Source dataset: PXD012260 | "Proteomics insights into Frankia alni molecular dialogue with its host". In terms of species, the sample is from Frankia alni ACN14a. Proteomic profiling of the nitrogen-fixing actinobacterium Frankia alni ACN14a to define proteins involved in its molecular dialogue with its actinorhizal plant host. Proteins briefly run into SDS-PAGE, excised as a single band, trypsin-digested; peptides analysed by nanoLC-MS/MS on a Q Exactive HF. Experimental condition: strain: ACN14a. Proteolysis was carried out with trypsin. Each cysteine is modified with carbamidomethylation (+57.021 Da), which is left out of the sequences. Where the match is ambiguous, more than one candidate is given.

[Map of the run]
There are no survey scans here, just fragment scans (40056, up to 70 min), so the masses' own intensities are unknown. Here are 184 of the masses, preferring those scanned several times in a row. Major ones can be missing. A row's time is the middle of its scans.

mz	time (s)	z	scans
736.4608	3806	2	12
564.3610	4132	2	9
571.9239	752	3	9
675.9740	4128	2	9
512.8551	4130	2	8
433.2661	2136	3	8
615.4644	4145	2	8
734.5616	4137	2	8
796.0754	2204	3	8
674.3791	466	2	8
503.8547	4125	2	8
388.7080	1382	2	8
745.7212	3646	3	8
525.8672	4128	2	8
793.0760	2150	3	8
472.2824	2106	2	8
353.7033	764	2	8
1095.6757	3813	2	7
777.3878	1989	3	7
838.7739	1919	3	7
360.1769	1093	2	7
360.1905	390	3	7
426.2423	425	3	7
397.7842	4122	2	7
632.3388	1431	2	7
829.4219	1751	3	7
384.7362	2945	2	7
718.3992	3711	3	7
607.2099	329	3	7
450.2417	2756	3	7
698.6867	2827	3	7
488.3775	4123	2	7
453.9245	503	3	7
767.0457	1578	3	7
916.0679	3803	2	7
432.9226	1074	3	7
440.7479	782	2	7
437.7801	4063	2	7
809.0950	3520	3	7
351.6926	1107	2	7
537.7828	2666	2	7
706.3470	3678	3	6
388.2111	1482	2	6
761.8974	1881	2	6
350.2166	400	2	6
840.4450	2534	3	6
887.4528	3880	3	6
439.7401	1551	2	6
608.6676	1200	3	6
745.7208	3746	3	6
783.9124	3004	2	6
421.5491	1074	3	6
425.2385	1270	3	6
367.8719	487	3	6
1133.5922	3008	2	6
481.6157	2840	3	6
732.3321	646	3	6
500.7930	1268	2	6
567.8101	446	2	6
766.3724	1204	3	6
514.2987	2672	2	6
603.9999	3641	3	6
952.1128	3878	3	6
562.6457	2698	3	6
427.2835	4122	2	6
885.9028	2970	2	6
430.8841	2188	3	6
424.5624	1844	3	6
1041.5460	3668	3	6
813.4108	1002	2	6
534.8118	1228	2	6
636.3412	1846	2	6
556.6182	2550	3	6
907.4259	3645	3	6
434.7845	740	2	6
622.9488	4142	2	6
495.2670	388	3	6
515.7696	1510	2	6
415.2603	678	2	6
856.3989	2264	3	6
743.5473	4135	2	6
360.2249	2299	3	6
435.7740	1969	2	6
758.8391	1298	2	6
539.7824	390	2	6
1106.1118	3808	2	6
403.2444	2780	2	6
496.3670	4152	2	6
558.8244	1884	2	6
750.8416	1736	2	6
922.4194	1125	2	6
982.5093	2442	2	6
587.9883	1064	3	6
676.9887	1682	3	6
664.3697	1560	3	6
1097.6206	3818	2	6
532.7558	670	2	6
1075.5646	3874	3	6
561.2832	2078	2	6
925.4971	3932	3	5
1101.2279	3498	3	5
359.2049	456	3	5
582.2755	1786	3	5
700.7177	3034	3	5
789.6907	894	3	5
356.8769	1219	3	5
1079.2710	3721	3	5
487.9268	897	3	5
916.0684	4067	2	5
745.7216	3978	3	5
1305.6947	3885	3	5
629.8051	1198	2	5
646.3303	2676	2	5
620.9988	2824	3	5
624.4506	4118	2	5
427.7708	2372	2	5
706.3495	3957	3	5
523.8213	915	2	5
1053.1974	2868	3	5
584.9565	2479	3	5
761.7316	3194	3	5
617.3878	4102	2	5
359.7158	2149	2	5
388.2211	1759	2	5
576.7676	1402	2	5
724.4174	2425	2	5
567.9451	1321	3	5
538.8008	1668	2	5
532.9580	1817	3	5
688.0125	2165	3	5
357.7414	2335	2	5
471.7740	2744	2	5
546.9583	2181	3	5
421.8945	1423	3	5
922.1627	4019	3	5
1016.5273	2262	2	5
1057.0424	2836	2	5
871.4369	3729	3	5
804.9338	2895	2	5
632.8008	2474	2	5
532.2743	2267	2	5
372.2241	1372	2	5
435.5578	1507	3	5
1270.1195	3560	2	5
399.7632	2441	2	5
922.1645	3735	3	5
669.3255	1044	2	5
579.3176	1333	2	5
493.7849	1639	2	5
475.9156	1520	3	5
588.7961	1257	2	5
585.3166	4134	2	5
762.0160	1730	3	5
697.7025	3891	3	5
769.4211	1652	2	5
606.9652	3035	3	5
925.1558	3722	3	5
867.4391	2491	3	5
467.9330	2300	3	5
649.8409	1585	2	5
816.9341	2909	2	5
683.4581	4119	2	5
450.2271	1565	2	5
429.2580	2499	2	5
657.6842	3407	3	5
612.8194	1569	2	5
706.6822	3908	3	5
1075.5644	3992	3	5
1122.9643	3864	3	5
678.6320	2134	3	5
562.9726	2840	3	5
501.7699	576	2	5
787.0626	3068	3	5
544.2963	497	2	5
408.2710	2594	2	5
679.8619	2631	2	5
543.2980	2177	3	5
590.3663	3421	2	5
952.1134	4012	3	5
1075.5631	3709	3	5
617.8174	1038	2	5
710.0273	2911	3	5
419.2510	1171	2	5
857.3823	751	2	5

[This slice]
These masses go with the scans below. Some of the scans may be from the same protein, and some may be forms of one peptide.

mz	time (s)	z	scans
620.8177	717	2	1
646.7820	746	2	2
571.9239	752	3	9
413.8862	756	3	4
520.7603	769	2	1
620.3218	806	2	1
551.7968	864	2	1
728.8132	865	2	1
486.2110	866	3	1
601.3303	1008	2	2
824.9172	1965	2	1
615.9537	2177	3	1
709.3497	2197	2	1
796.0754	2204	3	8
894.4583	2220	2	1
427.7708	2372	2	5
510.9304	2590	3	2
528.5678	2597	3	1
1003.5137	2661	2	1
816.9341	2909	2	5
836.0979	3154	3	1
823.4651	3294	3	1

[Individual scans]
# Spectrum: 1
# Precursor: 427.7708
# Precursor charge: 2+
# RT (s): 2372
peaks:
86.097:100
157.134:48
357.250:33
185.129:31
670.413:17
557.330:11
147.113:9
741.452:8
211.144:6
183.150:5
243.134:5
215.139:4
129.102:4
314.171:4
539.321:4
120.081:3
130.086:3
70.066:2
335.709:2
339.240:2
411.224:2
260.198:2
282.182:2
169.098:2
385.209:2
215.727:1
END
Best hit: LALEAPIK [0.99]
From: Chaperonin GroEL 4 (groEL4, Q0RB64) (or a close relative)
Annotated peaks:
* 70.066 = Imm-P
* 86.097 = Imm-L/I
* 129.102 = y1-H2O
* 130.086 = y1-NH3
* 147.113 = y1
* 157.134 = a2
* 169.098 = int(AP)
* 183.150 = int(PI-CO)
* 185.129 = b2
* 211.144 = int(PI)
* 215.139 = int(LE-CO)
* 243.134 = int(LE)
* 260.198 = y2
* 282.182 = int(API)
* 314.171 = int(ALE)
* 335.709 = y6 2+
* 339.240 = y3-H2O
* 357.250 = y3
* 385.209 = int(ALEA)
* 411.224 = int(LEAP)
* 539.321 = y5-H2O
* 557.330 = y5
* 670.413 = y6
* 741.452 = y7

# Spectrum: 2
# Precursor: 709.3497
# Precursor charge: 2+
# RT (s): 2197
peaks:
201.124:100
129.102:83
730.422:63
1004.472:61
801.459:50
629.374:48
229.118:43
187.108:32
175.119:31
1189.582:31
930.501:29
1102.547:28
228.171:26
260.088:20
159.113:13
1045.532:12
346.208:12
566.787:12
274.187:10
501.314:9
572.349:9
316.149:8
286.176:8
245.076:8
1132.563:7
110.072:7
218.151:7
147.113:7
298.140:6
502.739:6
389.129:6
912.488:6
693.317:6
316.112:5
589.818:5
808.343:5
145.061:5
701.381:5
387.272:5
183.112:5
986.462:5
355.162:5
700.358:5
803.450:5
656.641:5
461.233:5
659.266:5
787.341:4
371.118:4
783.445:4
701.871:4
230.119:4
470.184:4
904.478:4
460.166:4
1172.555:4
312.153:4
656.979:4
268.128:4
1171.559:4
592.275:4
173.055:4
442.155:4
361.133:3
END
Best hit: DLSGDEATGANIVR [0.99]
From: Chaperonin GroEL 4 (groEL4, Q0RB64) (or a close relative)
Annotated peaks:
* 145.061 = int(SG)
* 173.055 = int(GD)
* 175.119 = y1
* 201.124 = a2
* 229.118 = b2
* 245.076 = int(DE)
* 260.088 = int(SGD)
* 274.187 = y2
* 298.140 = b3-H2O
* 316.112 = int(DEA)
* 316.149 = b3
* 355.162 = b4-H2O
* 387.272 = y3
* 389.129 = int(SGDE)
* 470.184 = b5-H2O
* 501.314 = y4
* 572.349 = y5
* 629.374 = y6
* 730.422 = y7
* 783.445 = y8-H2O
* 801.459 = y8
* 912.488 = y9-H2O
* 930.501 = y9
* 1045.532 = y10
* 1102.547 = y11
* 1172.555 = y12-NH3
* 1189.582 = y12

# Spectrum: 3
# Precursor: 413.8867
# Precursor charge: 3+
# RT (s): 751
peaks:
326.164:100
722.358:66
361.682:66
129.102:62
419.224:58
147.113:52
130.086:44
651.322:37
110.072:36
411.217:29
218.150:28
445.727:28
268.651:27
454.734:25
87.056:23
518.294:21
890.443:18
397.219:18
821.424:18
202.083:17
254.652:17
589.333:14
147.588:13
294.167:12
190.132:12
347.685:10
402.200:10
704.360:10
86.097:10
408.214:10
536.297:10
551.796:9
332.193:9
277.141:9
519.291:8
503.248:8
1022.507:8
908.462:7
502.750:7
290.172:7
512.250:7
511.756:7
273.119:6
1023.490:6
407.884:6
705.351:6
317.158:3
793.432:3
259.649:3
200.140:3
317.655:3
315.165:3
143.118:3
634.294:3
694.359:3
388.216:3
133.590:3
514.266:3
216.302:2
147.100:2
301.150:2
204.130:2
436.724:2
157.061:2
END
Best hit: HRIEDAVSNAK [0.99]
From: Chaperonin GroEL 4 (groEL4, Q0RB64) (or a close relative)
Annotated peaks:
* 86.097 = Imm-L/I
* 87.056 = Imm-N
* 110.072 = Imm-H
* 129.102 = y1-H2O
* 130.086 = y1-NH3
* 147.113 = y1
* 147.588 = b2 2+
* 200.140 = y2-H2O
* 202.083 = int(SN)
* 204.130 = b3 2+
* 218.150 = y2
* 259.649 = y5 2+
* 268.651 = b4 2+
* 273.119 = int(SNA)
* 277.141 = b2-NH3
* 294.167 = b2
* 301.150 = int(VSN)
* 315.165 = y3-NH3
* 317.158 = b5-H2O 2+
* 317.655 = b5-NH3 2+
* 326.164 = b5 2+
* 332.193 = y3
* 361.682 = b6 2+
* 402.200 = y4-NH3
* 407.884 = precursor-H2O 3+
* 408.214 = precursor-NH3 3+
* 411.217 = b7 2+
* 419.224 = y4
* 445.727 = b8-H2O 2+
* 454.734 = b8 2+
* 502.750 = b9-H2O 2+
* 503.248 = b9-NH3 2+
* 511.756 = b9 2+
* 514.266 = int(RIED)
* 518.294 = y5
* 536.297 = b4
* 551.796 = y10 2+
* 589.333 = y6
* 634.294 = b5-NH3
* 651.322 = b5
* 704.360 = y7
* 722.358 = b6
* 793.432 = a7
* 821.424 = b7
* 890.443 = b8-H2O
* 908.462 = b8
* 1022.507 = b9

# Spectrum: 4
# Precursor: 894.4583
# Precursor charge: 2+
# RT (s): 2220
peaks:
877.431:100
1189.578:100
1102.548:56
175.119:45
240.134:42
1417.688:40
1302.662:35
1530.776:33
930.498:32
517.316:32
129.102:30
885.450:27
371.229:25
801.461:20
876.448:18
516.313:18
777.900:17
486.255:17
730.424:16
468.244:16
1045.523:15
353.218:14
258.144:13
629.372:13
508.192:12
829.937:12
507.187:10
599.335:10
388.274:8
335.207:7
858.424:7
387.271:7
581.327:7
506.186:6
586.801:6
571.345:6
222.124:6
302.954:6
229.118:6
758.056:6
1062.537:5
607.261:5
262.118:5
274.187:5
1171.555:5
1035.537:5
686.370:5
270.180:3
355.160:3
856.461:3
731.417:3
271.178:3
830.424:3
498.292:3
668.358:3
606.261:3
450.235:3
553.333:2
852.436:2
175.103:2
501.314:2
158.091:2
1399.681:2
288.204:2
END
Against scan 2, this peptide measures about 370.22 Da heavier. The peaks in common include scan 2's y4, y6, y7, y8, y9, y10, y11 and y12. Shifted by that mass: that scan's b2 to 599.335 (b5 here), b3 to 686.370 (b6 here).
Best hit: EKLDLSGDEATGANIVR [0.99]
From: Chaperonin GroEL 4 (groEL4, Q0RB64) (or a close relative)
Annotated peaks:
* 158.091 = y1-NH3
* 175.119 = y1
* 229.118 = int(LD)
* 240.134 = b2-H2O
* 258.144 = b2
* 274.187 = y2
* 353.218 = b3-H2O
* 371.229 = b3
* 387.271 = y3
* 468.244 = b4-H2O
* 486.255 = b4
* 501.314 = y4
* 571.345 = a5
* 581.327 = b5-H2O
* 599.335 = b5
* 629.372 = y6
* 668.358 = b6-H2O
* 686.370 = b6
* 730.424 = y7
* 801.461 = y8
* 829.937 = y16 2+
* 830.424 = a8
* 858.424 = b8
* 885.450 = precursor-H2O 2+
* 930.498 = y9
* 1045.523 = y10
* 1102.548 = y11
* 1189.578 = y12
* 1302.662 = y13
* 1399.681 = y14-H2O
* 1417.688 = y14
* 1530.776 = y15

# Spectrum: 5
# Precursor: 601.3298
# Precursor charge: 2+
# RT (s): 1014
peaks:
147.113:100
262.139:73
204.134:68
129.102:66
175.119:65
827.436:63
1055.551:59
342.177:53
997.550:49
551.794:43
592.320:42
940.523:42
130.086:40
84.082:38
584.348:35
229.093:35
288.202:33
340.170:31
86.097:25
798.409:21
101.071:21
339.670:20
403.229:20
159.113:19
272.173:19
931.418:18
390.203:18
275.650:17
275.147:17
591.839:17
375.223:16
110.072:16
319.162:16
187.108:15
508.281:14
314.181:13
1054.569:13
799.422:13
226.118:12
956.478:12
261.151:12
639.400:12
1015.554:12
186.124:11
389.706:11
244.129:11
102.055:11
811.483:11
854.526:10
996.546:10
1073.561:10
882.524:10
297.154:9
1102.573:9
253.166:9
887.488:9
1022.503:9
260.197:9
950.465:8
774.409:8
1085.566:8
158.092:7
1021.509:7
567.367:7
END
Best hit: VSQIRNEIDK [0.99]
From: Chaperonin GroEL 4 (groEL4, Q0RB64) (or a close relative)
Annotated peaks:
* 84.082 = Imm-K-NH3
* 86.097 = Imm-L/I
* 101.071 = Imm-Q
* 102.055 = Imm-E
* 129.102 = y1-H2O
* 130.086 = y1-NH3
* 147.113 = y1
* 159.113 = a2
* 187.108 = b2
* 244.129 = y2-H2O
* 262.139 = y2
* 297.154 = b3-H2O
* 375.223 = y3
* 508.281 = y8 2+
* 551.794 = y9 2+
* 584.348 = b5
* 592.320 = precursor-H2O 2+
* 774.409 = y6
* 827.436 = b7
* 887.488 = y7
* 940.523 = b8
* 997.550 = y8-H2O
* 1015.554 = y8
* 1055.551 = b9
* 1085.566 = y9-NH3
* 1102.573 = y9

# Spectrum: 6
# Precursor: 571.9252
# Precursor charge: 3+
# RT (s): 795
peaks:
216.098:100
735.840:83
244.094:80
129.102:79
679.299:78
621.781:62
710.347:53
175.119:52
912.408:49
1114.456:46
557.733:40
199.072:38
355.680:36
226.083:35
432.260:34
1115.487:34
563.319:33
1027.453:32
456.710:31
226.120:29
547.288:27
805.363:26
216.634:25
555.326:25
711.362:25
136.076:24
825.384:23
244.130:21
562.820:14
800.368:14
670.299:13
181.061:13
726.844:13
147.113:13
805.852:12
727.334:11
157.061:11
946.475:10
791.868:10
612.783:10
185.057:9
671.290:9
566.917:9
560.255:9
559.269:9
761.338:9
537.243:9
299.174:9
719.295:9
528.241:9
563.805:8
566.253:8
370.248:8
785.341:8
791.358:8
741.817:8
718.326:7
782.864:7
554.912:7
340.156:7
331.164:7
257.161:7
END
Best hit: NEIDKSDSDYDREK [0.99]
From: Chaperonin GroEL 4 (groEL4, Q0RB64) (or a close relative)
Annotated peaks:
* 129.102 = y1-H2O
* 136.076 = Imm-Y
* 147.113 = y1
* 216.098 = a2
* 216.634 = y3 2+
* 226.083 = b2-H2O
* 244.094 = b2
* 244.130 = int(DK)
* 331.164 = int(DKS)
* 340.156 = b3-NH3
* 355.680 = y5 2+
* 432.260 = y3
* 456.710 = y7 2+
* 547.288 = y4
* 557.733 = y9 2+
* 566.253 = precursor-NH3 3+
* 612.783 = y10-H2O 2+
* 621.781 = y10 2+
* 670.299 = b6-NH3
* 679.299 = y11 2+
* 710.347 = y5
* 726.844 = y12-H2O 2+
* 727.334 = y12-NH3 2+
* 735.840 = y12 2+
* 785.341 = b7-NH3
* 791.358 = y13-H2O 2+
* 800.368 = y13 2+
* 825.384 = y6
* 912.408 = y7
* 1027.453 = y8
* 1114.456 = y9

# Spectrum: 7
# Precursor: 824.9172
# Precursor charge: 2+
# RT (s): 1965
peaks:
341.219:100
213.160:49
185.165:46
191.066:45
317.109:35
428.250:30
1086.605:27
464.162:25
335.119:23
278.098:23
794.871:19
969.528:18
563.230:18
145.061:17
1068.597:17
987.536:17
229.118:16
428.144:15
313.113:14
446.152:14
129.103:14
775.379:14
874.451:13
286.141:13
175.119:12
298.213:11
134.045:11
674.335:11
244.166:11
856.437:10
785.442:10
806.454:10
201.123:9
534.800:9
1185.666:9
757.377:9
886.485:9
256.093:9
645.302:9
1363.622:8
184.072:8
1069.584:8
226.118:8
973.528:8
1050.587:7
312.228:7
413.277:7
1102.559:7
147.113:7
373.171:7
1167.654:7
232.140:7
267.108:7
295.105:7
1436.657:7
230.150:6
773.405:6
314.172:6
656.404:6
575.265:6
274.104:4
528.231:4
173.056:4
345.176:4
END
Best hit: IVVTKDETTVVEGSGD [0.99]
From: Chaperonin GroEL 4 (groEL4, Q0RB64) (or a close relative)
Annotated peaks:
* 134.045 = y1
* 145.061 = int(GS)
* 173.056 = y2-H2O
* 185.165 = a2
* 191.066 = y2
* 201.123 = int(VT)
* 213.160 = b2
* 229.118 = int(VE)
* 230.150 = int(TK)
* 256.093 = int(EGS-H2O)
* 274.104 = int(EGS)
* 278.098 = y3
* 286.141 = int(VEG)
* 312.228 = b3
* 317.109 = y4-H2O
* 335.119 = y4
* 345.176 = int(TKD)
* 373.171 = int(KDE)
* 413.277 = b4
* 446.152 = y5-H2O
* 464.162 = y5
* 534.800 = b10-H2O 2+
* 563.230 = y6
* 656.404 = b6
* 785.442 = b7
* 886.485 = b8
* 969.528 = b9-H2O
* 987.536 = b9
* 1068.597 = b10-H2O
* 1069.584 = b10-NH3
* 1086.605 = b10
* 1167.654 = b11-H2O
* 1185.666 = b11

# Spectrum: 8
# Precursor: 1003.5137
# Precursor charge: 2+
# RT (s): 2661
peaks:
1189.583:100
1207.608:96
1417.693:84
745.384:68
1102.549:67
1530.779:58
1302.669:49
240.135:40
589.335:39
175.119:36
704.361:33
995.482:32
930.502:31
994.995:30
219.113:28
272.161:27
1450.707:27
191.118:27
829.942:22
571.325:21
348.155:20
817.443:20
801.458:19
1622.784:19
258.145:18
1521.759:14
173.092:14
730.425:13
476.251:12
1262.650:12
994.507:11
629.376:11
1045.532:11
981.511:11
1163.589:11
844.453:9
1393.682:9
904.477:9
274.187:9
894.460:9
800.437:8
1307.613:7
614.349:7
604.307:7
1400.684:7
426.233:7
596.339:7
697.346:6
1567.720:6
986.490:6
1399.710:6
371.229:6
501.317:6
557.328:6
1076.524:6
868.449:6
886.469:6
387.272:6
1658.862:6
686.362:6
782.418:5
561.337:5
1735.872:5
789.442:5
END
Compared with scan 4, the neutral mass is about 218.11 Da heavier. Recurring here: that scan's y9, y10, y11, y12, y13, y14, y15 and y16 2+. Shifted by that mass: scan 4's b2 to 476.251 (b4 here), b3 to 589.335 (b5 here), b4 to 704.361 (b6 here), b5 to 817.443 (b7 here), b6 to 904.477 (b8 here).
Best hit: AFEKLDLSGDEATGANIVR [0.99]
From: Chaperonin GroEL 4 (groEL4, Q0RB64) (or a close relative)
Annotated peaks:
* 173.092 = int(AT)
* 175.119 = y1
* 191.118 = a2
* 219.113 = b2
* 240.135 = int(EK-H2O)
* 258.145 = int(EK)
* 274.187 = y2
* 348.155 = b3
* 371.229 = int(EKL)
* 387.272 = y3
* 476.251 = b4
* 501.317 = y4
* 561.337 = a5
* 571.325 = b5-H2O
* 589.335 = b5
* 629.376 = y6
* 704.361 = b6
* 730.425 = y7
* 801.458 = y8
* 817.443 = b7
* 829.942 = y16 2+
* 886.469 = b8-H2O
* 894.460 = y17 2+
* 904.477 = b8
* 930.502 = y9
* 994.507 = precursor-H2O 2+
* 994.995 = precursor-NH3 2+
* 1045.532 = y10
* 1076.524 = b10
* 1102.549 = y11
* 1189.583 = y12
* 1302.669 = y13
* 1400.684 = y14-NH3
* 1417.693 = y14
* 1530.779 = y15
* 1658.862 = y16

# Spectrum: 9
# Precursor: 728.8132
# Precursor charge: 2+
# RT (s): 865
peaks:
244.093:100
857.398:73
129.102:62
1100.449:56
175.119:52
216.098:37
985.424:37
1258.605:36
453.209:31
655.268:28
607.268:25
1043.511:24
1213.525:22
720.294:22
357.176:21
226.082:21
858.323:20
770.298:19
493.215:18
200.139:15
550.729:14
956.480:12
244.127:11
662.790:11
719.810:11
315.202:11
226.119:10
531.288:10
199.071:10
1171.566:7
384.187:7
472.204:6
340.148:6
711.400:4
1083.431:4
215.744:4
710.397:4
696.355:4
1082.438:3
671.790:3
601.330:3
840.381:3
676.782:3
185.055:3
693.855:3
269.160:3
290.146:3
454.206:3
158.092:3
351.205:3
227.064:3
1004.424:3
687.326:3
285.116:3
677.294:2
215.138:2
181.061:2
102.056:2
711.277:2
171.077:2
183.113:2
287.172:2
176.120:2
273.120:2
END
Relative to scan 6, the neutral mass is about 257.14 Da lighter. Recurring here: that scan's b2. Moved by the same mass: that scan's y3 to 175.119 (y1 here), y4 to 290.146 (y2 here), y5 to 453.209 (y3 here), y7 to 655.268 (y5 here), y8 to 770.298 (y6 here).
Best hit: NEIDKSDSDYDR [0.99]
From: Chaperonin GroEL 4 (groEL4, Q0RB64) (or a close relative)
Annotated peaks:
* 102.056 = Imm-E
* 158.092 = y1-NH3
* 175.119 = y1
* 176.120 = y1 isotope
* 216.098 = a2
* 226.082 = b2-H2O
* 227.064 = b2-NH3
* 244.093 = b2
* 244.127 = int(DK)
* 273.120 = y2-NH3
* 290.146 = y2
* 340.148 = b3-NH3
* 357.176 = b3
* 453.209 = y3
* 472.204 = b4
* 493.215 = y8 2+
* 550.729 = y9 2+
* 607.268 = y10 2+
* 655.268 = y5
* 662.790 = y11-H2O 2+
* 671.790 = y11 2+
* 687.326 = b6
* 719.810 = precursor-H2O 2+
* 720.294 = precursor-NH3 2+
* 770.298 = y6
* 985.424 = y8
* 1004.424 = b9
* 1082.438 = y9-H2O
* 1083.431 = y9-NH3
* 1100.449 = y9
* 1213.525 = y10
Probably mixed in: AKSQSVPNDNIER, 2+, precursor 729.37. Ions: b2 200.139, b3 287.172, y4 531.288, b6 601.330, y8 956.480, y9 1043.511, y10 1171.566, y11 1258.605

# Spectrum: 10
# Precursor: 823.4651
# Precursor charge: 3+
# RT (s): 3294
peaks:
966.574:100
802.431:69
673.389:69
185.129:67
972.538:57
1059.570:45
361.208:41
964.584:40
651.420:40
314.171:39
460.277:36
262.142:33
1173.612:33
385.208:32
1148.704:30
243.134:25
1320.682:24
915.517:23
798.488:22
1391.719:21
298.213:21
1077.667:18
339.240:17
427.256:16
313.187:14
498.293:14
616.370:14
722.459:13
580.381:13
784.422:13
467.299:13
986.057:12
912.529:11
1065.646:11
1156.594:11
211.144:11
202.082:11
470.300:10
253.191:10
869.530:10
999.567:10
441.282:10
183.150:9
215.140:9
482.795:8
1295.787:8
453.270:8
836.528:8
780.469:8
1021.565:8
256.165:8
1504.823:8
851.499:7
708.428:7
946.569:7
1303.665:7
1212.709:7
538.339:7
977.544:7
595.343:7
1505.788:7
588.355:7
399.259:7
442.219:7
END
Best hit: LALEAPIKQIAFNSGLEGGVVVDK [0.99]
From: Chaperonin GroEL 4 (groEL4, Q0RB64) (or a close relative)
Annotated peaks:
* 183.150 = int(PI-CO)
* 185.129 = b2
* 202.082 = int(NS)
* 211.144 = int(PI)
* 215.140 = int(LE-CO)
* 243.134 = int(LE)
* 256.165 = int(GVV)
* 262.142 = y2
* 298.213 = b3
* 313.187 = int(QIA)
* 314.171 = int(ALE)
* 339.240 = int(PIK)
* 361.208 = y3
* 385.208 = int(ALEA)
* 399.259 = a4
* 427.256 = b4
* 441.282 = int(KQIA)
* 460.277 = y4
* 467.299 = int(PIKQ)
* 470.300 = a5
* 482.795 = b9 2+
* 498.293 = b5
* 580.381 = int(PIKQI)
* 595.343 = b6
* 616.370 = y6
* 651.420 = int(PIKQIA)
* 673.389 = y7
* 708.428 = b7
* 784.422 = y8-H2O
* 802.431 = y8
* 836.528 = b8
* 915.517 = y9
* 946.569 = b9-H2O
* 964.584 = b9
* 972.538 = y10
* 977.544 = y19-NH3 2+
* 986.057 = y19 2+
* 1021.565 = y20 2+
* 1059.570 = y11
* 1077.667 = b10
* 1148.704 = b11
* 1156.594 = y12-NH3
* 1173.612 = y12
* 1303.665 = y13-NH3
* 1320.682 = y13
* 1391.719 = y14

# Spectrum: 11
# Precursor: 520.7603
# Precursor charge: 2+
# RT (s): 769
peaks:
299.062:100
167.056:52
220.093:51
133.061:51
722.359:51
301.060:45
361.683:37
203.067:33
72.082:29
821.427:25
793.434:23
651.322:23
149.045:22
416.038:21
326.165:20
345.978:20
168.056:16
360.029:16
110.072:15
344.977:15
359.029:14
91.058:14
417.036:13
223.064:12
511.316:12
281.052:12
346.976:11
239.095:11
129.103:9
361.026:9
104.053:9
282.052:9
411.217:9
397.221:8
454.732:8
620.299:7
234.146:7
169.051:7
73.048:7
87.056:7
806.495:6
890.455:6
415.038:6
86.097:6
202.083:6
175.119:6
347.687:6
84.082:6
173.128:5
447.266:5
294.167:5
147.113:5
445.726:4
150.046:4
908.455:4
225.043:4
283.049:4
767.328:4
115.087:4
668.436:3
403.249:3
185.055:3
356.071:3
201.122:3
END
Compared with scan 3, this peptide measures about 199.13 Da lighter. Recurring here: scan 3's b5, b5 2+, b6, b6 2+, b7, b7 2+, b8 and b8 2+. Shifted by that mass: scan 3's y3 to 133.061 (y1 here), y4 to 220.093 (y2 here).
Best hit: HRIEDAVSN [0.98]
From: Chaperonin GroEL 4 (groEL4, Q0RB64) (or a close relative)
Annotated peaks:
* 72.082 = Imm-V
* 86.097 = Imm-L/I
* 87.056 = Imm-N
* 110.072 = Imm-H
* 133.061 = y1
* 202.083 = y2-H2O
* 203.067 = y2-NH3
* 220.093 = y2
* 294.167 = b2
* 326.165 = b5 2+
* 361.683 = b6 2+
* 411.217 = b7 2+
* 445.726 = b8-H2O 2+
* 454.732 = b8 2+
* 651.322 = b5
* 722.359 = b6
* 793.434 = a7
* 821.427 = b7
* 890.455 = b8-H2O
* 908.455 = b8

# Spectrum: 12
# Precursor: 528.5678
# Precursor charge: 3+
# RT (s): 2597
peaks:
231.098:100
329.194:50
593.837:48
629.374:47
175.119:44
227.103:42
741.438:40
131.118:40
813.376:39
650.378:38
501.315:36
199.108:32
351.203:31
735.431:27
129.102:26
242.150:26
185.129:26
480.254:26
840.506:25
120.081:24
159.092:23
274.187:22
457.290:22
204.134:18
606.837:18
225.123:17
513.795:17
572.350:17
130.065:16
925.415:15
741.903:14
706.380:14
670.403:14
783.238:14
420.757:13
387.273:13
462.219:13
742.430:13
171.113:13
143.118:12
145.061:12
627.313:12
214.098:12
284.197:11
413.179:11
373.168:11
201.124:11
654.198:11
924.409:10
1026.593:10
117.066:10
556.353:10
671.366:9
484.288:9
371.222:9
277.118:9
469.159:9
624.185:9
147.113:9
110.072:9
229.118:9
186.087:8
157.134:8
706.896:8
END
Against scan 2, this peptide measures about 166.00 Da heavier. Shared peaks include scan 2's y1, y2, y3, y4, y5 and y6.
Best hit: LDLSGDEATGANIVR with an iron(III) ion in place of three protons (+52.911 Da) (unlocalised) [0.90]
From: Chaperonin GroEL 4 (groEL4, Q0RB64) (or a close relative)
Annotated peaks:
* 175.119 = y1
* 201.124 = a2
* 229.118 = b2
* 274.187 = y2
* 387.273 = y3
* 484.288 = y4-NH3
* 501.315 = y4
* 572.350 = y5
* 629.374 = y6
* 654.198 = b6
* 783.238 = b7

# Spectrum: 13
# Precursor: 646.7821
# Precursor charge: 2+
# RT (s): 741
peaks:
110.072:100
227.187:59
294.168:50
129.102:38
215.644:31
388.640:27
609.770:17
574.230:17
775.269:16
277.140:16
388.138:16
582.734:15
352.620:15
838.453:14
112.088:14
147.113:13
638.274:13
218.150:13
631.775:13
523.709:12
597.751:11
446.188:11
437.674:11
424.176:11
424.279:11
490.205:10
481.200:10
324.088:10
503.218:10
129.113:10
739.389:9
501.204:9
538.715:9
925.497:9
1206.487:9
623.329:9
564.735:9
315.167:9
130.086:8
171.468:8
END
Compared with scan 3, the neutral mass is about 52.91 Da heavier. The peaks in common include that scan's b2, y1 and y2. Moved by the same mass, divided by the ion's charge: that scan's b5 2+ to 352.620, b6 to 775.269, b6 2+ to 388.138, b7 2+ to 437.674.
Best hit: HRIEDAVSNAK and an iron(III) ion in place of three protons (+52.911 Da), position not fixed by the fragments [0.90]
From: Chaperonin GroEL 4 (groEL4, Q0RB64) (or a close relative)
Annotated peaks:
* 110.072 = Imm-H
* 112.088 = Imm-R-NH3
* 129.102 = y1-H2O
* 129.113 = Imm-R
* 130.086 = y1-NH3
* 147.113 = y1
* 218.150 = y2
* 277.140 = b2-NH3
* 294.168 = b2
* 315.167 = y3-NH3
* 352.620 = b5 2+
* 388.138 = b6 2+
* 437.674 = b7 2+
* 638.274 = precursor-NH3 2+
* 775.269 = b6

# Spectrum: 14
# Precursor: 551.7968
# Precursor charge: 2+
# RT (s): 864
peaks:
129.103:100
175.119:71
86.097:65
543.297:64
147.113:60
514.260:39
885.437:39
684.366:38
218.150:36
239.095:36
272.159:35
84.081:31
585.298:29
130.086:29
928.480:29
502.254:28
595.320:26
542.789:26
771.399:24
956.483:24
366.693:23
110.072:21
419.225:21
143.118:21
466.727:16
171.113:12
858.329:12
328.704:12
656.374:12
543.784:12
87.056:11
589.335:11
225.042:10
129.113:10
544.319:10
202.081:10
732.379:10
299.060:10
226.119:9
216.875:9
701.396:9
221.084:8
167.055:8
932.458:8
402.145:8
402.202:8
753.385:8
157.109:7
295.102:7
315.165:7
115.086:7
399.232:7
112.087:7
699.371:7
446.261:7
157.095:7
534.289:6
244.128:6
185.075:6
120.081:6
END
Against scan 3, the neutral mass is about 137.06 Da lighter. Recurring here: that scan's y1, y2, y4 and y6. Shifted by that mass: that scan's b4 to 399.232 (b3 here), b5 to 514.260 (b4 here), b6 to 585.298 (b5 here), b7 to 684.366 (b6 here), b8 to 771.399 (b7 here).
Best hit: RIEDAVSNAK [0.99]
From: Chaperonin GroEL 4 (groEL4, Q0RB64) (or a close relative)
Annotated peaks:
* 84.081 = Imm-K-NH3
* 86.097 = Imm-L/I
* 87.056 = Imm-N
* 112.087 = Imm-R-NH3
* 129.103 = y1-H2O
* 129.113 = a1
* 130.086 = y1-NH3
* 143.118 = int(AV-CO)
* 147.113 = y1
* 171.113 = int(AV)
* 202.081 = int(SN)
* 218.150 = y2
* 315.165 = y3-NH3
* 399.232 = b3
* 402.202 = y4-NH3
* 419.225 = y4
* 514.260 = b4
* 542.789 = precursor-H2O 2+
* 585.298 = b5
* 589.335 = y6
* 656.374 = a6
* 684.366 = b6
* 753.385 = b7-H2O
* 771.399 = b7
* 885.437 = b8
* 928.480 = y9-H2O
* 956.483 = b9

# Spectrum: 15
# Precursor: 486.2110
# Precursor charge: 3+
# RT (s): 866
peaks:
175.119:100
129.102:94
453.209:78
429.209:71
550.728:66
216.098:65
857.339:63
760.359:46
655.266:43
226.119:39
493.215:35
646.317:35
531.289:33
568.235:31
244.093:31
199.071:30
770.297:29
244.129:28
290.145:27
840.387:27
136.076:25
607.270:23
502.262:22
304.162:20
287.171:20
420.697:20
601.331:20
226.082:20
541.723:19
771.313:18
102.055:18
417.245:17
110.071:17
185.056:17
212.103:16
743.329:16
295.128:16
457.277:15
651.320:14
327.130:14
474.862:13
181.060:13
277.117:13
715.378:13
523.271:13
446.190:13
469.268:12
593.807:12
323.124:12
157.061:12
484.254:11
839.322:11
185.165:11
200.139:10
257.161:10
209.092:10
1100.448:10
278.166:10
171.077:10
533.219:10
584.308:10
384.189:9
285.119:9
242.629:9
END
Same neutral mass as scan 9, at another charge and at about the same time. Recurring here: that scan's y2, y3, y5, y6, y8 2+, y9, y9 2+ and y10 2+.
Best hit: NEIDKSDSDYDR [0.99]
From: Chaperonin GroEL 4 (groEL4, Q0RB64) (or a close relative)
Annotated peaks:
* 102.055 = Imm-E
* 136.076 = Imm-Y
* 175.119 = y1
* 216.098 = a2
* 226.082 = b2-H2O
* 244.093 = b2
* 244.129 = int(DK)
* 290.145 = y2
* 446.190 = int(DKSD)
* 453.209 = y3
* 493.215 = y8 2+
* 541.723 = y9-H2O 2+
* 550.728 = y9 2+
* 568.235 = y4
* 607.270 = y10 2+
* 655.266 = y5
* 770.297 = y6
* 839.322 = y7-H2O
* 1100.448 = y9
Probably mixed in: AKSQSVPNDNIER, 3+, precursor 486.58. Ions: b2 200.139, b3 287.171, y2 304.162, y3 417.245, b5 502.262, y4 531.289, b6 601.331, y5 646.317, y6 760.359

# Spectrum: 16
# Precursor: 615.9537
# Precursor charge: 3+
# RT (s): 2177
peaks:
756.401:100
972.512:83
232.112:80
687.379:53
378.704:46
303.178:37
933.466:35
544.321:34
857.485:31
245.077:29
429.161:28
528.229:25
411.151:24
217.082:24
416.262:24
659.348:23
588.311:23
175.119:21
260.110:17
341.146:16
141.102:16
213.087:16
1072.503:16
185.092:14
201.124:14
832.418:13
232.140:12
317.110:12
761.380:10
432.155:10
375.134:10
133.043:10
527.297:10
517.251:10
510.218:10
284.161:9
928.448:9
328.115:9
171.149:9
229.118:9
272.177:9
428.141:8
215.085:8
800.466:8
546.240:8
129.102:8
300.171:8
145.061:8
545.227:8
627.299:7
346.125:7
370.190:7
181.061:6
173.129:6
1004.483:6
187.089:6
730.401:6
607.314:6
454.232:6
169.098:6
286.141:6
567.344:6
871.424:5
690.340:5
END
Best hit: DETTVVEGSGDPDQIAGR [0.99]
From: Chaperonin GroEL 4 (groEL4, Q0RB64) (or a close relative)
Annotated peaks:
* 145.061 = int(GS)
* 173.129 = int(TV-CO)
* 175.119 = y1
* 185.092 = int(DP-CO)
* 201.124 = int(TV)
* 213.087 = int(DP)
* 217.082 = a2
* 229.118 = int(VE)
* 232.140 = y2
* 245.077 = b2
* 286.141 = int(VEG)
* 303.178 = y3
* 317.110 = int(GSGD)
* 328.115 = b3-H2O
* 341.146 = int(PDQ)
* 346.125 = b3
* 370.190 = y7-NH3 2+
* 378.704 = y7 2+
* 416.262 = y4
* 429.161 = b4-H2O
* 454.232 = int(PDQI)
* 527.297 = y5-NH3
* 528.229 = b5-H2O
* 544.321 = y5
* 546.240 = b5
* 627.299 = b6-H2O
* 659.348 = y6
* 756.401 = y7
* 871.424 = y8
* 928.448 = y9
* 1072.503 = y11
Probably mixed in: CVDGIVANVER, 2+, precursor 616.31. Ions: b3 375.134, b4 432.155, y5 588.311, y6 687.379, y7 800.466, y8 857.485, y9 972.512

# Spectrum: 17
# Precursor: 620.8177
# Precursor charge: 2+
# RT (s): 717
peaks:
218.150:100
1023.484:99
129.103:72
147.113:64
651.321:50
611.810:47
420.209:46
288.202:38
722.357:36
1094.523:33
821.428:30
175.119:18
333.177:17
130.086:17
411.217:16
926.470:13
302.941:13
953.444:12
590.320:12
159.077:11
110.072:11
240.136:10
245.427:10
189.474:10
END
Against scan 3, the neutral mass is about 0.98 Da heavier. Recurring here: that scan's b5, b6, b7, b7 2+, y1 and y2. Moved by the same mass: that scan's b9 to 1023.484, y3 to 333.177, y4 to 420.209, y6 to 590.320.
Best hit: HRIEDAVSN(+0.98)AK [0.99]
From: Chaperonin GroEL 4 (groEL4, Q0RB64) (or a close relative)
Annotated peaks:
* 110.072 = Imm-H
* 129.103 = y1-H2O
* 130.086 = y1-NH3
* 147.113 = y1
* 218.150 = y2
* 333.177 = y3
* 411.217 = b7 2+
* 420.209 = y4
* 590.320 = y6
* 611.810 = precursor-H2O 2+
* 651.321 = b5
* 722.357 = b6
* 821.428 = b7
* 1023.484 = b9
* 1094.523 = b10

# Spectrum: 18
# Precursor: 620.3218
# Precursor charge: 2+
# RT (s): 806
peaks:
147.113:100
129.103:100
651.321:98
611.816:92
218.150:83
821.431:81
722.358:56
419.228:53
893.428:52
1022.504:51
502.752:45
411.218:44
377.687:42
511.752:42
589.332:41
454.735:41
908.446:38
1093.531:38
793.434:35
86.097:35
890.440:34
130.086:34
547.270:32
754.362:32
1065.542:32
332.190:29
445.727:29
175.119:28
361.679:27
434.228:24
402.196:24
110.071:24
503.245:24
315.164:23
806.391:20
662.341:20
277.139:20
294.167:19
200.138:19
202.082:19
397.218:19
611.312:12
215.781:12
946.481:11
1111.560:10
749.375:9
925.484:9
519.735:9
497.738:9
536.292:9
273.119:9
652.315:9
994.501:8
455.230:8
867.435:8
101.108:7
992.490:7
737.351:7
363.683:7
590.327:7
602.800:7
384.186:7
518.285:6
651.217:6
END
The same neutral mass as scan 3, at another charge. The peaks in common include scan 3's b9, b9 2+, y1, y2, y3, y4, y5 and y6.
Best hit: HRIEDAVSNAK [0.90]
From: Chaperonin GroEL 4 (groEL4, Q0RB64) (or a close relative)
Annotated peaks:
* 86.097 = Imm-L/I
* 101.108 = Imm-K
* 110.071 = Imm-H
* 129.103 = y1-H2O
* 130.086 = y1-NH3
* 147.113 = y1
* 200.138 = y2-H2O
* 202.082 = int(SN)
* 218.150 = y2
* 273.119 = int(SNA)
* 277.139 = b2-NH3
* 294.167 = b2
* 315.164 = y3-NH3
* 332.190 = y3
* 361.679 = b6 2+
* 402.196 = y4-NH3
* 411.218 = b7 2+
* 419.228 = y4
* 445.727 = b8-H2O 2+
* 454.735 = b8 2+
* 502.752 = b9-H2O 2+
* 503.245 = b9-NH3 2+
* 511.752 = b9 2+
* 518.285 = y5
* 536.292 = b4
* 547.270 = b10 2+
* 589.332 = y6
* 611.312 = precursor-H2O 2+
* 611.816 = precursor-NH3 2+
* 651.321 = b5
* 722.358 = b6
* 793.434 = a7
* 821.431 = b7
* 890.440 = b8-H2O
* 908.446 = b8
* 946.481 = y9
* 994.501 = a9
* 1022.504 = b9
* 1065.542 = a10
* 1093.531 = b10

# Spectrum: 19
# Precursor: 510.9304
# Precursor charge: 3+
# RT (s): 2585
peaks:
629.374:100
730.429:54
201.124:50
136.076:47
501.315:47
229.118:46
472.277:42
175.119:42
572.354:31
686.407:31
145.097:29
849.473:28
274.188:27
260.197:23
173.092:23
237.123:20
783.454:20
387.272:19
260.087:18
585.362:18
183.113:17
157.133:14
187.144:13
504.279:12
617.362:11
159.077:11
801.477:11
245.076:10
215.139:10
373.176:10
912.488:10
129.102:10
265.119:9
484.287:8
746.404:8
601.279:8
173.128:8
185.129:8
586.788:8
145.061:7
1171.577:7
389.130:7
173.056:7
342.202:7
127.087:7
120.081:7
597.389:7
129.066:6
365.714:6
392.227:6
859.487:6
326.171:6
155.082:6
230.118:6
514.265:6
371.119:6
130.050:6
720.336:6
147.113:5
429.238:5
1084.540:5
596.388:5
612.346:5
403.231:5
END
Against scan 12, this peptide measures about 52.91 Da lighter. Shared peaks include scan 12's b2, y1, y2, y3, y4, y5 and y6. Shifted by that mass: that scan's b6 to 601.279.
Best hit: LDLSGDEATGANIVR [0.99]
From: Chaperonin GroEL 4 (groEL4, Q0RB64) (or a close relative)
Annotated peaks:
* 129.066 = int(GA)
* 145.061 = int(SG)
* 159.077 = int(TG)
* 173.056 = int(GD)
* 175.119 = y1
* 201.124 = a2
* 229.118 = b2
* 245.076 = int(DE)
* 260.087 = int(SGD)
* 274.188 = y2
* 342.202 = b3
* 365.714 = y7 2+
* 387.272 = y3
* 389.130 = int(SGDE)
* 392.227 = y8-H2O 2+
* 429.238 = b4
* 484.287 = y4-NH3
* 501.315 = y4
* 514.265 = y10-H2O 2+
* 572.354 = y5
* 586.788 = y12-NH3 2+
* 601.279 = b6
* 612.346 = y6-NH3
* 629.374 = y6
* 730.429 = y7
* 783.454 = y8-H2O
* 912.488 = y9-H2O
* 1084.540 = y11-H2O
* 1171.577 = y12-H2O
Probably mixed in: ATYTLPDLK, 2+, precursor 511.28. Ions: y1 147.113, b2 173.092, y2 260.197, y4 472.277, y5 585.362, y6 686.407, y7 849.473

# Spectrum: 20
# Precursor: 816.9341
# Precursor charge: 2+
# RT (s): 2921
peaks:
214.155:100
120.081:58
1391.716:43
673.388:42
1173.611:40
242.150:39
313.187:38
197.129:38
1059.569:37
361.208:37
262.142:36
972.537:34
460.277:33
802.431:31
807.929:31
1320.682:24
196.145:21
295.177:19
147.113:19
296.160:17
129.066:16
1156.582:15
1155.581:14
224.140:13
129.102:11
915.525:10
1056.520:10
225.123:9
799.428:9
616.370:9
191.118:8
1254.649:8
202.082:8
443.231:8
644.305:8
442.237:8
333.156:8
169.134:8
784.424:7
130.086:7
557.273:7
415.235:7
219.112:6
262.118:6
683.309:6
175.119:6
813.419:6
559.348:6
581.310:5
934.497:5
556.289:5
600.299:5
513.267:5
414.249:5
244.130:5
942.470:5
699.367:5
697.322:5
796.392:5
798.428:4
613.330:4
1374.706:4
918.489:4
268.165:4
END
Against scan 10, this peptide measures about 835.52 Da lighter. The peaks in common include that scan's y4, y6, y7, y8, y10, y11, y13 and y14. Moved by the same mass: that scan's b10 to 242.150 (b2 here), b11 to 313.187 (b3 here).
Best hit: QIAFNSGLEGGVVVDK [0.99]
From: Chaperonin GroEL 4 (groEL4, Q0RB64) (or a close relative)
Annotated peaks:
* 120.081 = Imm-F
* 129.102 = y1-H2O
* 130.086 = y1-NH3
* 147.113 = y1
* 191.118 = int(AF-CO)
* 202.082 = int(NS)
* 214.155 = a2
* 219.112 = int(AF)
* 224.140 = b2-H2O
* 225.123 = b2-NH3
* 242.150 = b2
* 244.130 = y2-H2O
* 262.118 = int(FN)
* 262.142 = y2
* 295.177 = b3-H2O
* 296.160 = b3-NH3
* 313.187 = b3
* 333.156 = int(AFN)
* 361.208 = y3
* 443.231 = b4-NH3
* 460.277 = y4
* 556.289 = b5-H2O
* 557.273 = b5-NH3
* 559.348 = y5
* 616.370 = y6
* 644.305 = b6-NH3
* 673.388 = y7
* 784.424 = y8-H2O
* 802.431 = y8
* 807.929 = precursor-H2O 2+
* 813.419 = b8-H2O
* 942.470 = b9-H2O
* 972.537 = y10
* 1056.520 = b11-H2O
* 1059.569 = y11
* 1155.581 = b12-H2O
* 1156.582 = b12-H2O isotope
* 1254.649 = b13-H2O
* 1320.682 = y13
* 1391.716 = y14

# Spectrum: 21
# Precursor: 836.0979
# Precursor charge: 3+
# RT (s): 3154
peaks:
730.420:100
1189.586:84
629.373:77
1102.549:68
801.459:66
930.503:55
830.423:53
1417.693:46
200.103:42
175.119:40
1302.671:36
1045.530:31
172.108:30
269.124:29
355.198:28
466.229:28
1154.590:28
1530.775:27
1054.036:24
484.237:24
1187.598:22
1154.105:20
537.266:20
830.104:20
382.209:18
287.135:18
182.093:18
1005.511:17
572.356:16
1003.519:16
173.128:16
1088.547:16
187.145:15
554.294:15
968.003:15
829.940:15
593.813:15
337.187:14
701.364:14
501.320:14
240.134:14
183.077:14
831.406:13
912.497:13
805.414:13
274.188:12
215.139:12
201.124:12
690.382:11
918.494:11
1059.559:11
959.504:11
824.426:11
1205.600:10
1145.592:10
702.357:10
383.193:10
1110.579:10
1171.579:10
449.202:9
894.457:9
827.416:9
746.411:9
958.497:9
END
Compared with scan 8, the neutral mass is about 500.26 Da heavier. The peaks in common include scan 8's y10, y11, y12, y13, y14, y15, y16 2+ and y17 2+.
Best hit: QASITAFEKLDLSGDEATGANIVR [0.99]
From: Chaperonin GroEL 4 (groEL4, Q0RB64) (or a close relative)
Annotated peaks:
* 172.108 = a2
* 173.128 = int(SI-CO)
* 175.119 = y1
* 182.093 = b2-H2O
* 183.077 = b2-NH3
* 187.145 = int(IT-CO)
* 200.103 = b2
* 201.124 = int(SI)
* 215.139 = int(IT)
* 269.124 = b3-H2O
* 274.188 = y2
* 287.135 = b3
* 382.209 = b4-H2O
* 383.193 = b4-NH3
* 449.202 = int(TAFE)
* 484.237 = b5-NH3
* 501.320 = y4
* 554.294 = b6-H2O
* 572.356 = y5
* 593.813 = b11-H2O 2+
* 629.373 = y6
* 701.364 = b7-H2O
* 730.420 = y7
* 801.459 = y8
* 829.940 = y16 2+
* 830.104 = precursor-H2O 3+
* 830.423 = precursor-NH3 3+
* 894.457 = y17 2+
* 912.497 = y9-H2O
* 930.503 = y9
* 958.497 = b9-H2O
* 959.504 = b9-H2O isotope
* 968.003 = y18 2+
* 1003.519 = y19 2+
* 1045.530 = y10
* 1054.036 = y20 2+
* 1102.549 = y11
* 1110.579 = y21 2+
* 1145.592 = y22-NH3 2+
* 1154.105 = y22 2+
* 1171.579 = y12-H2O
* 1187.598 = b11-NH3
* 1189.586 = y12
* 1302.671 = y13
* 1417.693 = y14
* 1530.775 = y15

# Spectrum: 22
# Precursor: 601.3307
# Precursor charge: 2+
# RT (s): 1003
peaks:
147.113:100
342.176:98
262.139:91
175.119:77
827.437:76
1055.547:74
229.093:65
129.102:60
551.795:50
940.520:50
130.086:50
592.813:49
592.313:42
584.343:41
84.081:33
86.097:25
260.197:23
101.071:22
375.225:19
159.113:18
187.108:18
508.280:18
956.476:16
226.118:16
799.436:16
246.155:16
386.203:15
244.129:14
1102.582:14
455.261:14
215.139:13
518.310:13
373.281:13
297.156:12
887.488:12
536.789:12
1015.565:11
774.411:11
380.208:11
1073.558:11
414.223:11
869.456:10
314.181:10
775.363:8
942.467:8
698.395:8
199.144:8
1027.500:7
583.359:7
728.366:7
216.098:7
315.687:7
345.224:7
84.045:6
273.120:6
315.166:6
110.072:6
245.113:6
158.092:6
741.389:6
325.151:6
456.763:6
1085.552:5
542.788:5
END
The same precursor as scan 5 and at about the same time. Recurring here: scan 5's y1, y2, y3, y6, y7, y8 2+, y9 and y9 2+.
Best hit: VSQIRNEIDK [0.99]
From: Chaperonin GroEL 4 (groEL4, Q0RB64) (or a close relative)
Annotated peaks:
* 84.045 = Imm-E-H2O
* 84.081 = Imm-K-NH3
* 86.097 = Imm-L/I
* 101.071 = Imm-Q
* 129.102 = y1-H2O
* 130.086 = y1-NH3
* 147.113 = y1
* 159.113 = a2
* 187.108 = b2
* 216.098 = int(SQ)
* 244.129 = y2-H2O
* 245.113 = y2-NH3
* 262.139 = y2
* 297.156 = b3-H2O
* 315.166 = b3
* 375.225 = y3
* 414.223 = b7 2+
* 508.280 = y8 2+
* 542.788 = y9-H2O 2+
* 551.795 = y9 2+
* 592.813 = precursor-NH3 2+
* 698.395 = b6
* 774.411 = y6
* 827.437 = b7
* 887.488 = y7
* 940.520 = b8
* 1055.547 = b9
* 1085.552 = y9-NH3
* 1102.582 = y9

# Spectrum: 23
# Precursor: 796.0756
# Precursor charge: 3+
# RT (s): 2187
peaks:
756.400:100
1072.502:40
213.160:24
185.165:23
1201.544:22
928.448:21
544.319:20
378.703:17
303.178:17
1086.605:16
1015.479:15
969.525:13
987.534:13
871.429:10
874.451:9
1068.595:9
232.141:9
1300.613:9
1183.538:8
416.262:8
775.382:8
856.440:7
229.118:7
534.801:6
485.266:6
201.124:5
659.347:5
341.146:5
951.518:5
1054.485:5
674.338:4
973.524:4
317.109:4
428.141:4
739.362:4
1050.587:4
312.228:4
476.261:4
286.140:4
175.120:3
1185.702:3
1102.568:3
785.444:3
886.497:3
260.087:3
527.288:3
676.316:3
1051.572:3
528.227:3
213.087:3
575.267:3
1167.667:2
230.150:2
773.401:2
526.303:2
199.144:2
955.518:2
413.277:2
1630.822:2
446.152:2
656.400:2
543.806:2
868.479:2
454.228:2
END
Relative to scan 16, the neutral mass is about 540.37 Da heavier. Shared peaks include that scan's y4, y5, y6, y7, y7 2+, y8, y9 and y11. Moved by the same mass: scan 16's b2 to 785.444 (b7 here), b5 to 1086.605 (b10 here).
Best hit: IVVTKDETTVVEGSGDPDQIAGR [0.99]
From: Chaperonin GroEL 4 (groEL4, Q0RB64) (or a close relative)
Annotated peaks:
* 175.120 = y1
* 185.165 = a2
* 199.144 = int(VV)
* 201.124 = int(VT)
* 213.087 = int(DP)
* 213.160 = b2
* 229.118 = int(VE)
* 230.150 = int(TK)
* 232.141 = y2
* 260.087 = int(SGD)
* 286.140 = int(VEG)
* 303.178 = y3
* 312.228 = b3
* 317.109 = int(GSGD)
* 341.146 = int(PDQ)
* 378.703 = y7 2+
* 413.277 = b4
* 416.262 = y4
* 454.228 = int(PDQI)
* 485.266 = b9-H2O 2+
* 534.801 = b10-H2O 2+
* 543.806 = b10 2+
* 544.319 = y5
* 656.400 = b6
* 659.347 = y6
* 756.400 = y7
* 785.444 = b7
* 868.479 = b8-H2O
* 871.429 = y8
* 928.448 = y9
* 969.525 = b9-H2O
* 987.534 = b9
* 1015.479 = y10
* 1054.485 = y11-H2O
* 1068.595 = b10-H2O
* 1072.502 = y11
* 1086.605 = b10
* 1167.667 = b11-H2O
* 1183.538 = y12-H2O
* 1201.544 = y12
* 1300.613 = y13
* 1630.822 = b16

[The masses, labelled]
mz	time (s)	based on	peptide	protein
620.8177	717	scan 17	HRIEDAVSN(+0.98)AK	groEL4 (or a close relative)
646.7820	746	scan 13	HRIEDAVSNAK plus an iron(III) ion in place of three protons (+52.911 Da), site not determined	groEL4 (or a close relative)
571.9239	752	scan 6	NEIDKSDSDYDREK	groEL4 (or a close relative)
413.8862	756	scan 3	HRIEDAVSNAK	groEL4 (or a close relative)
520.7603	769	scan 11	HRIEDAVSN	groEL4 (or a close relative)
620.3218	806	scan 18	HRIEDAVSNAK	groEL4 (or a close relative)
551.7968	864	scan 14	RIEDAVSNAK	groEL4 (or a close relative)
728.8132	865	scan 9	NEIDKSDSDYDR	groEL4 (or a close relative)
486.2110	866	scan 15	NEIDKSDSDYDR	groEL4 (or a close relative)
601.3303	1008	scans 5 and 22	VSQIRNEIDK	groEL4 (or a close relative)
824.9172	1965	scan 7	IVVTKDETTVVEGSGD	groEL4 (or a close relative)
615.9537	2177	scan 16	DETTVVEGSGDPDQIAGR	groEL4 (or a close relative)
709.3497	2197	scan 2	DLSGDEATGANIVR	groEL4 (or a close relative)
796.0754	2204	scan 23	IVVTKDETTVVEGSGDPDQIAGR	groEL4 (or a close relative)
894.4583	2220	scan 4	EKLDLSGDEATGANIVR	groEL4 (or a close relative)
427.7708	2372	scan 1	LALEAPIK	groEL4 (or a close relative)
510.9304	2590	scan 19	LDLSGDEATGANIVR	groEL4 (or a close relative)
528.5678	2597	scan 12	LDLSGDEATGANIVR and an iron(III) ion in place of three protons (+52.911 Da), position not fixed by the fragments	groEL4 (or a close relative)
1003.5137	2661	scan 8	AFEKLDLSGDEATGANIVR	groEL4 (or a close relative)
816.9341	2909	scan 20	QIAFNSGLEGGVVVDK	groEL4 (or a close relative)
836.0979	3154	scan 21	QASITAFEKLDLSGDEATGANIVR	groEL4 (or a close relative)
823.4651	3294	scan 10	LALEAPIKQIAFNSGLEGGVVVDK	groEL4 (or a close relative)

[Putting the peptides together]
- Scans 1, 2, 3, 4, 5, 6, 7, 8, 9, 10, 11, 12, 13, 14, 15, 16, 17, 18, 19, 20, 21, 22 and 23: 17 peptides of Chaperonin GroEL 4 (groEL4, Q0RB64). These scans cover residues 321-362, 392-402 and 419-466 of its 540 residues. Each could also come from a close relative.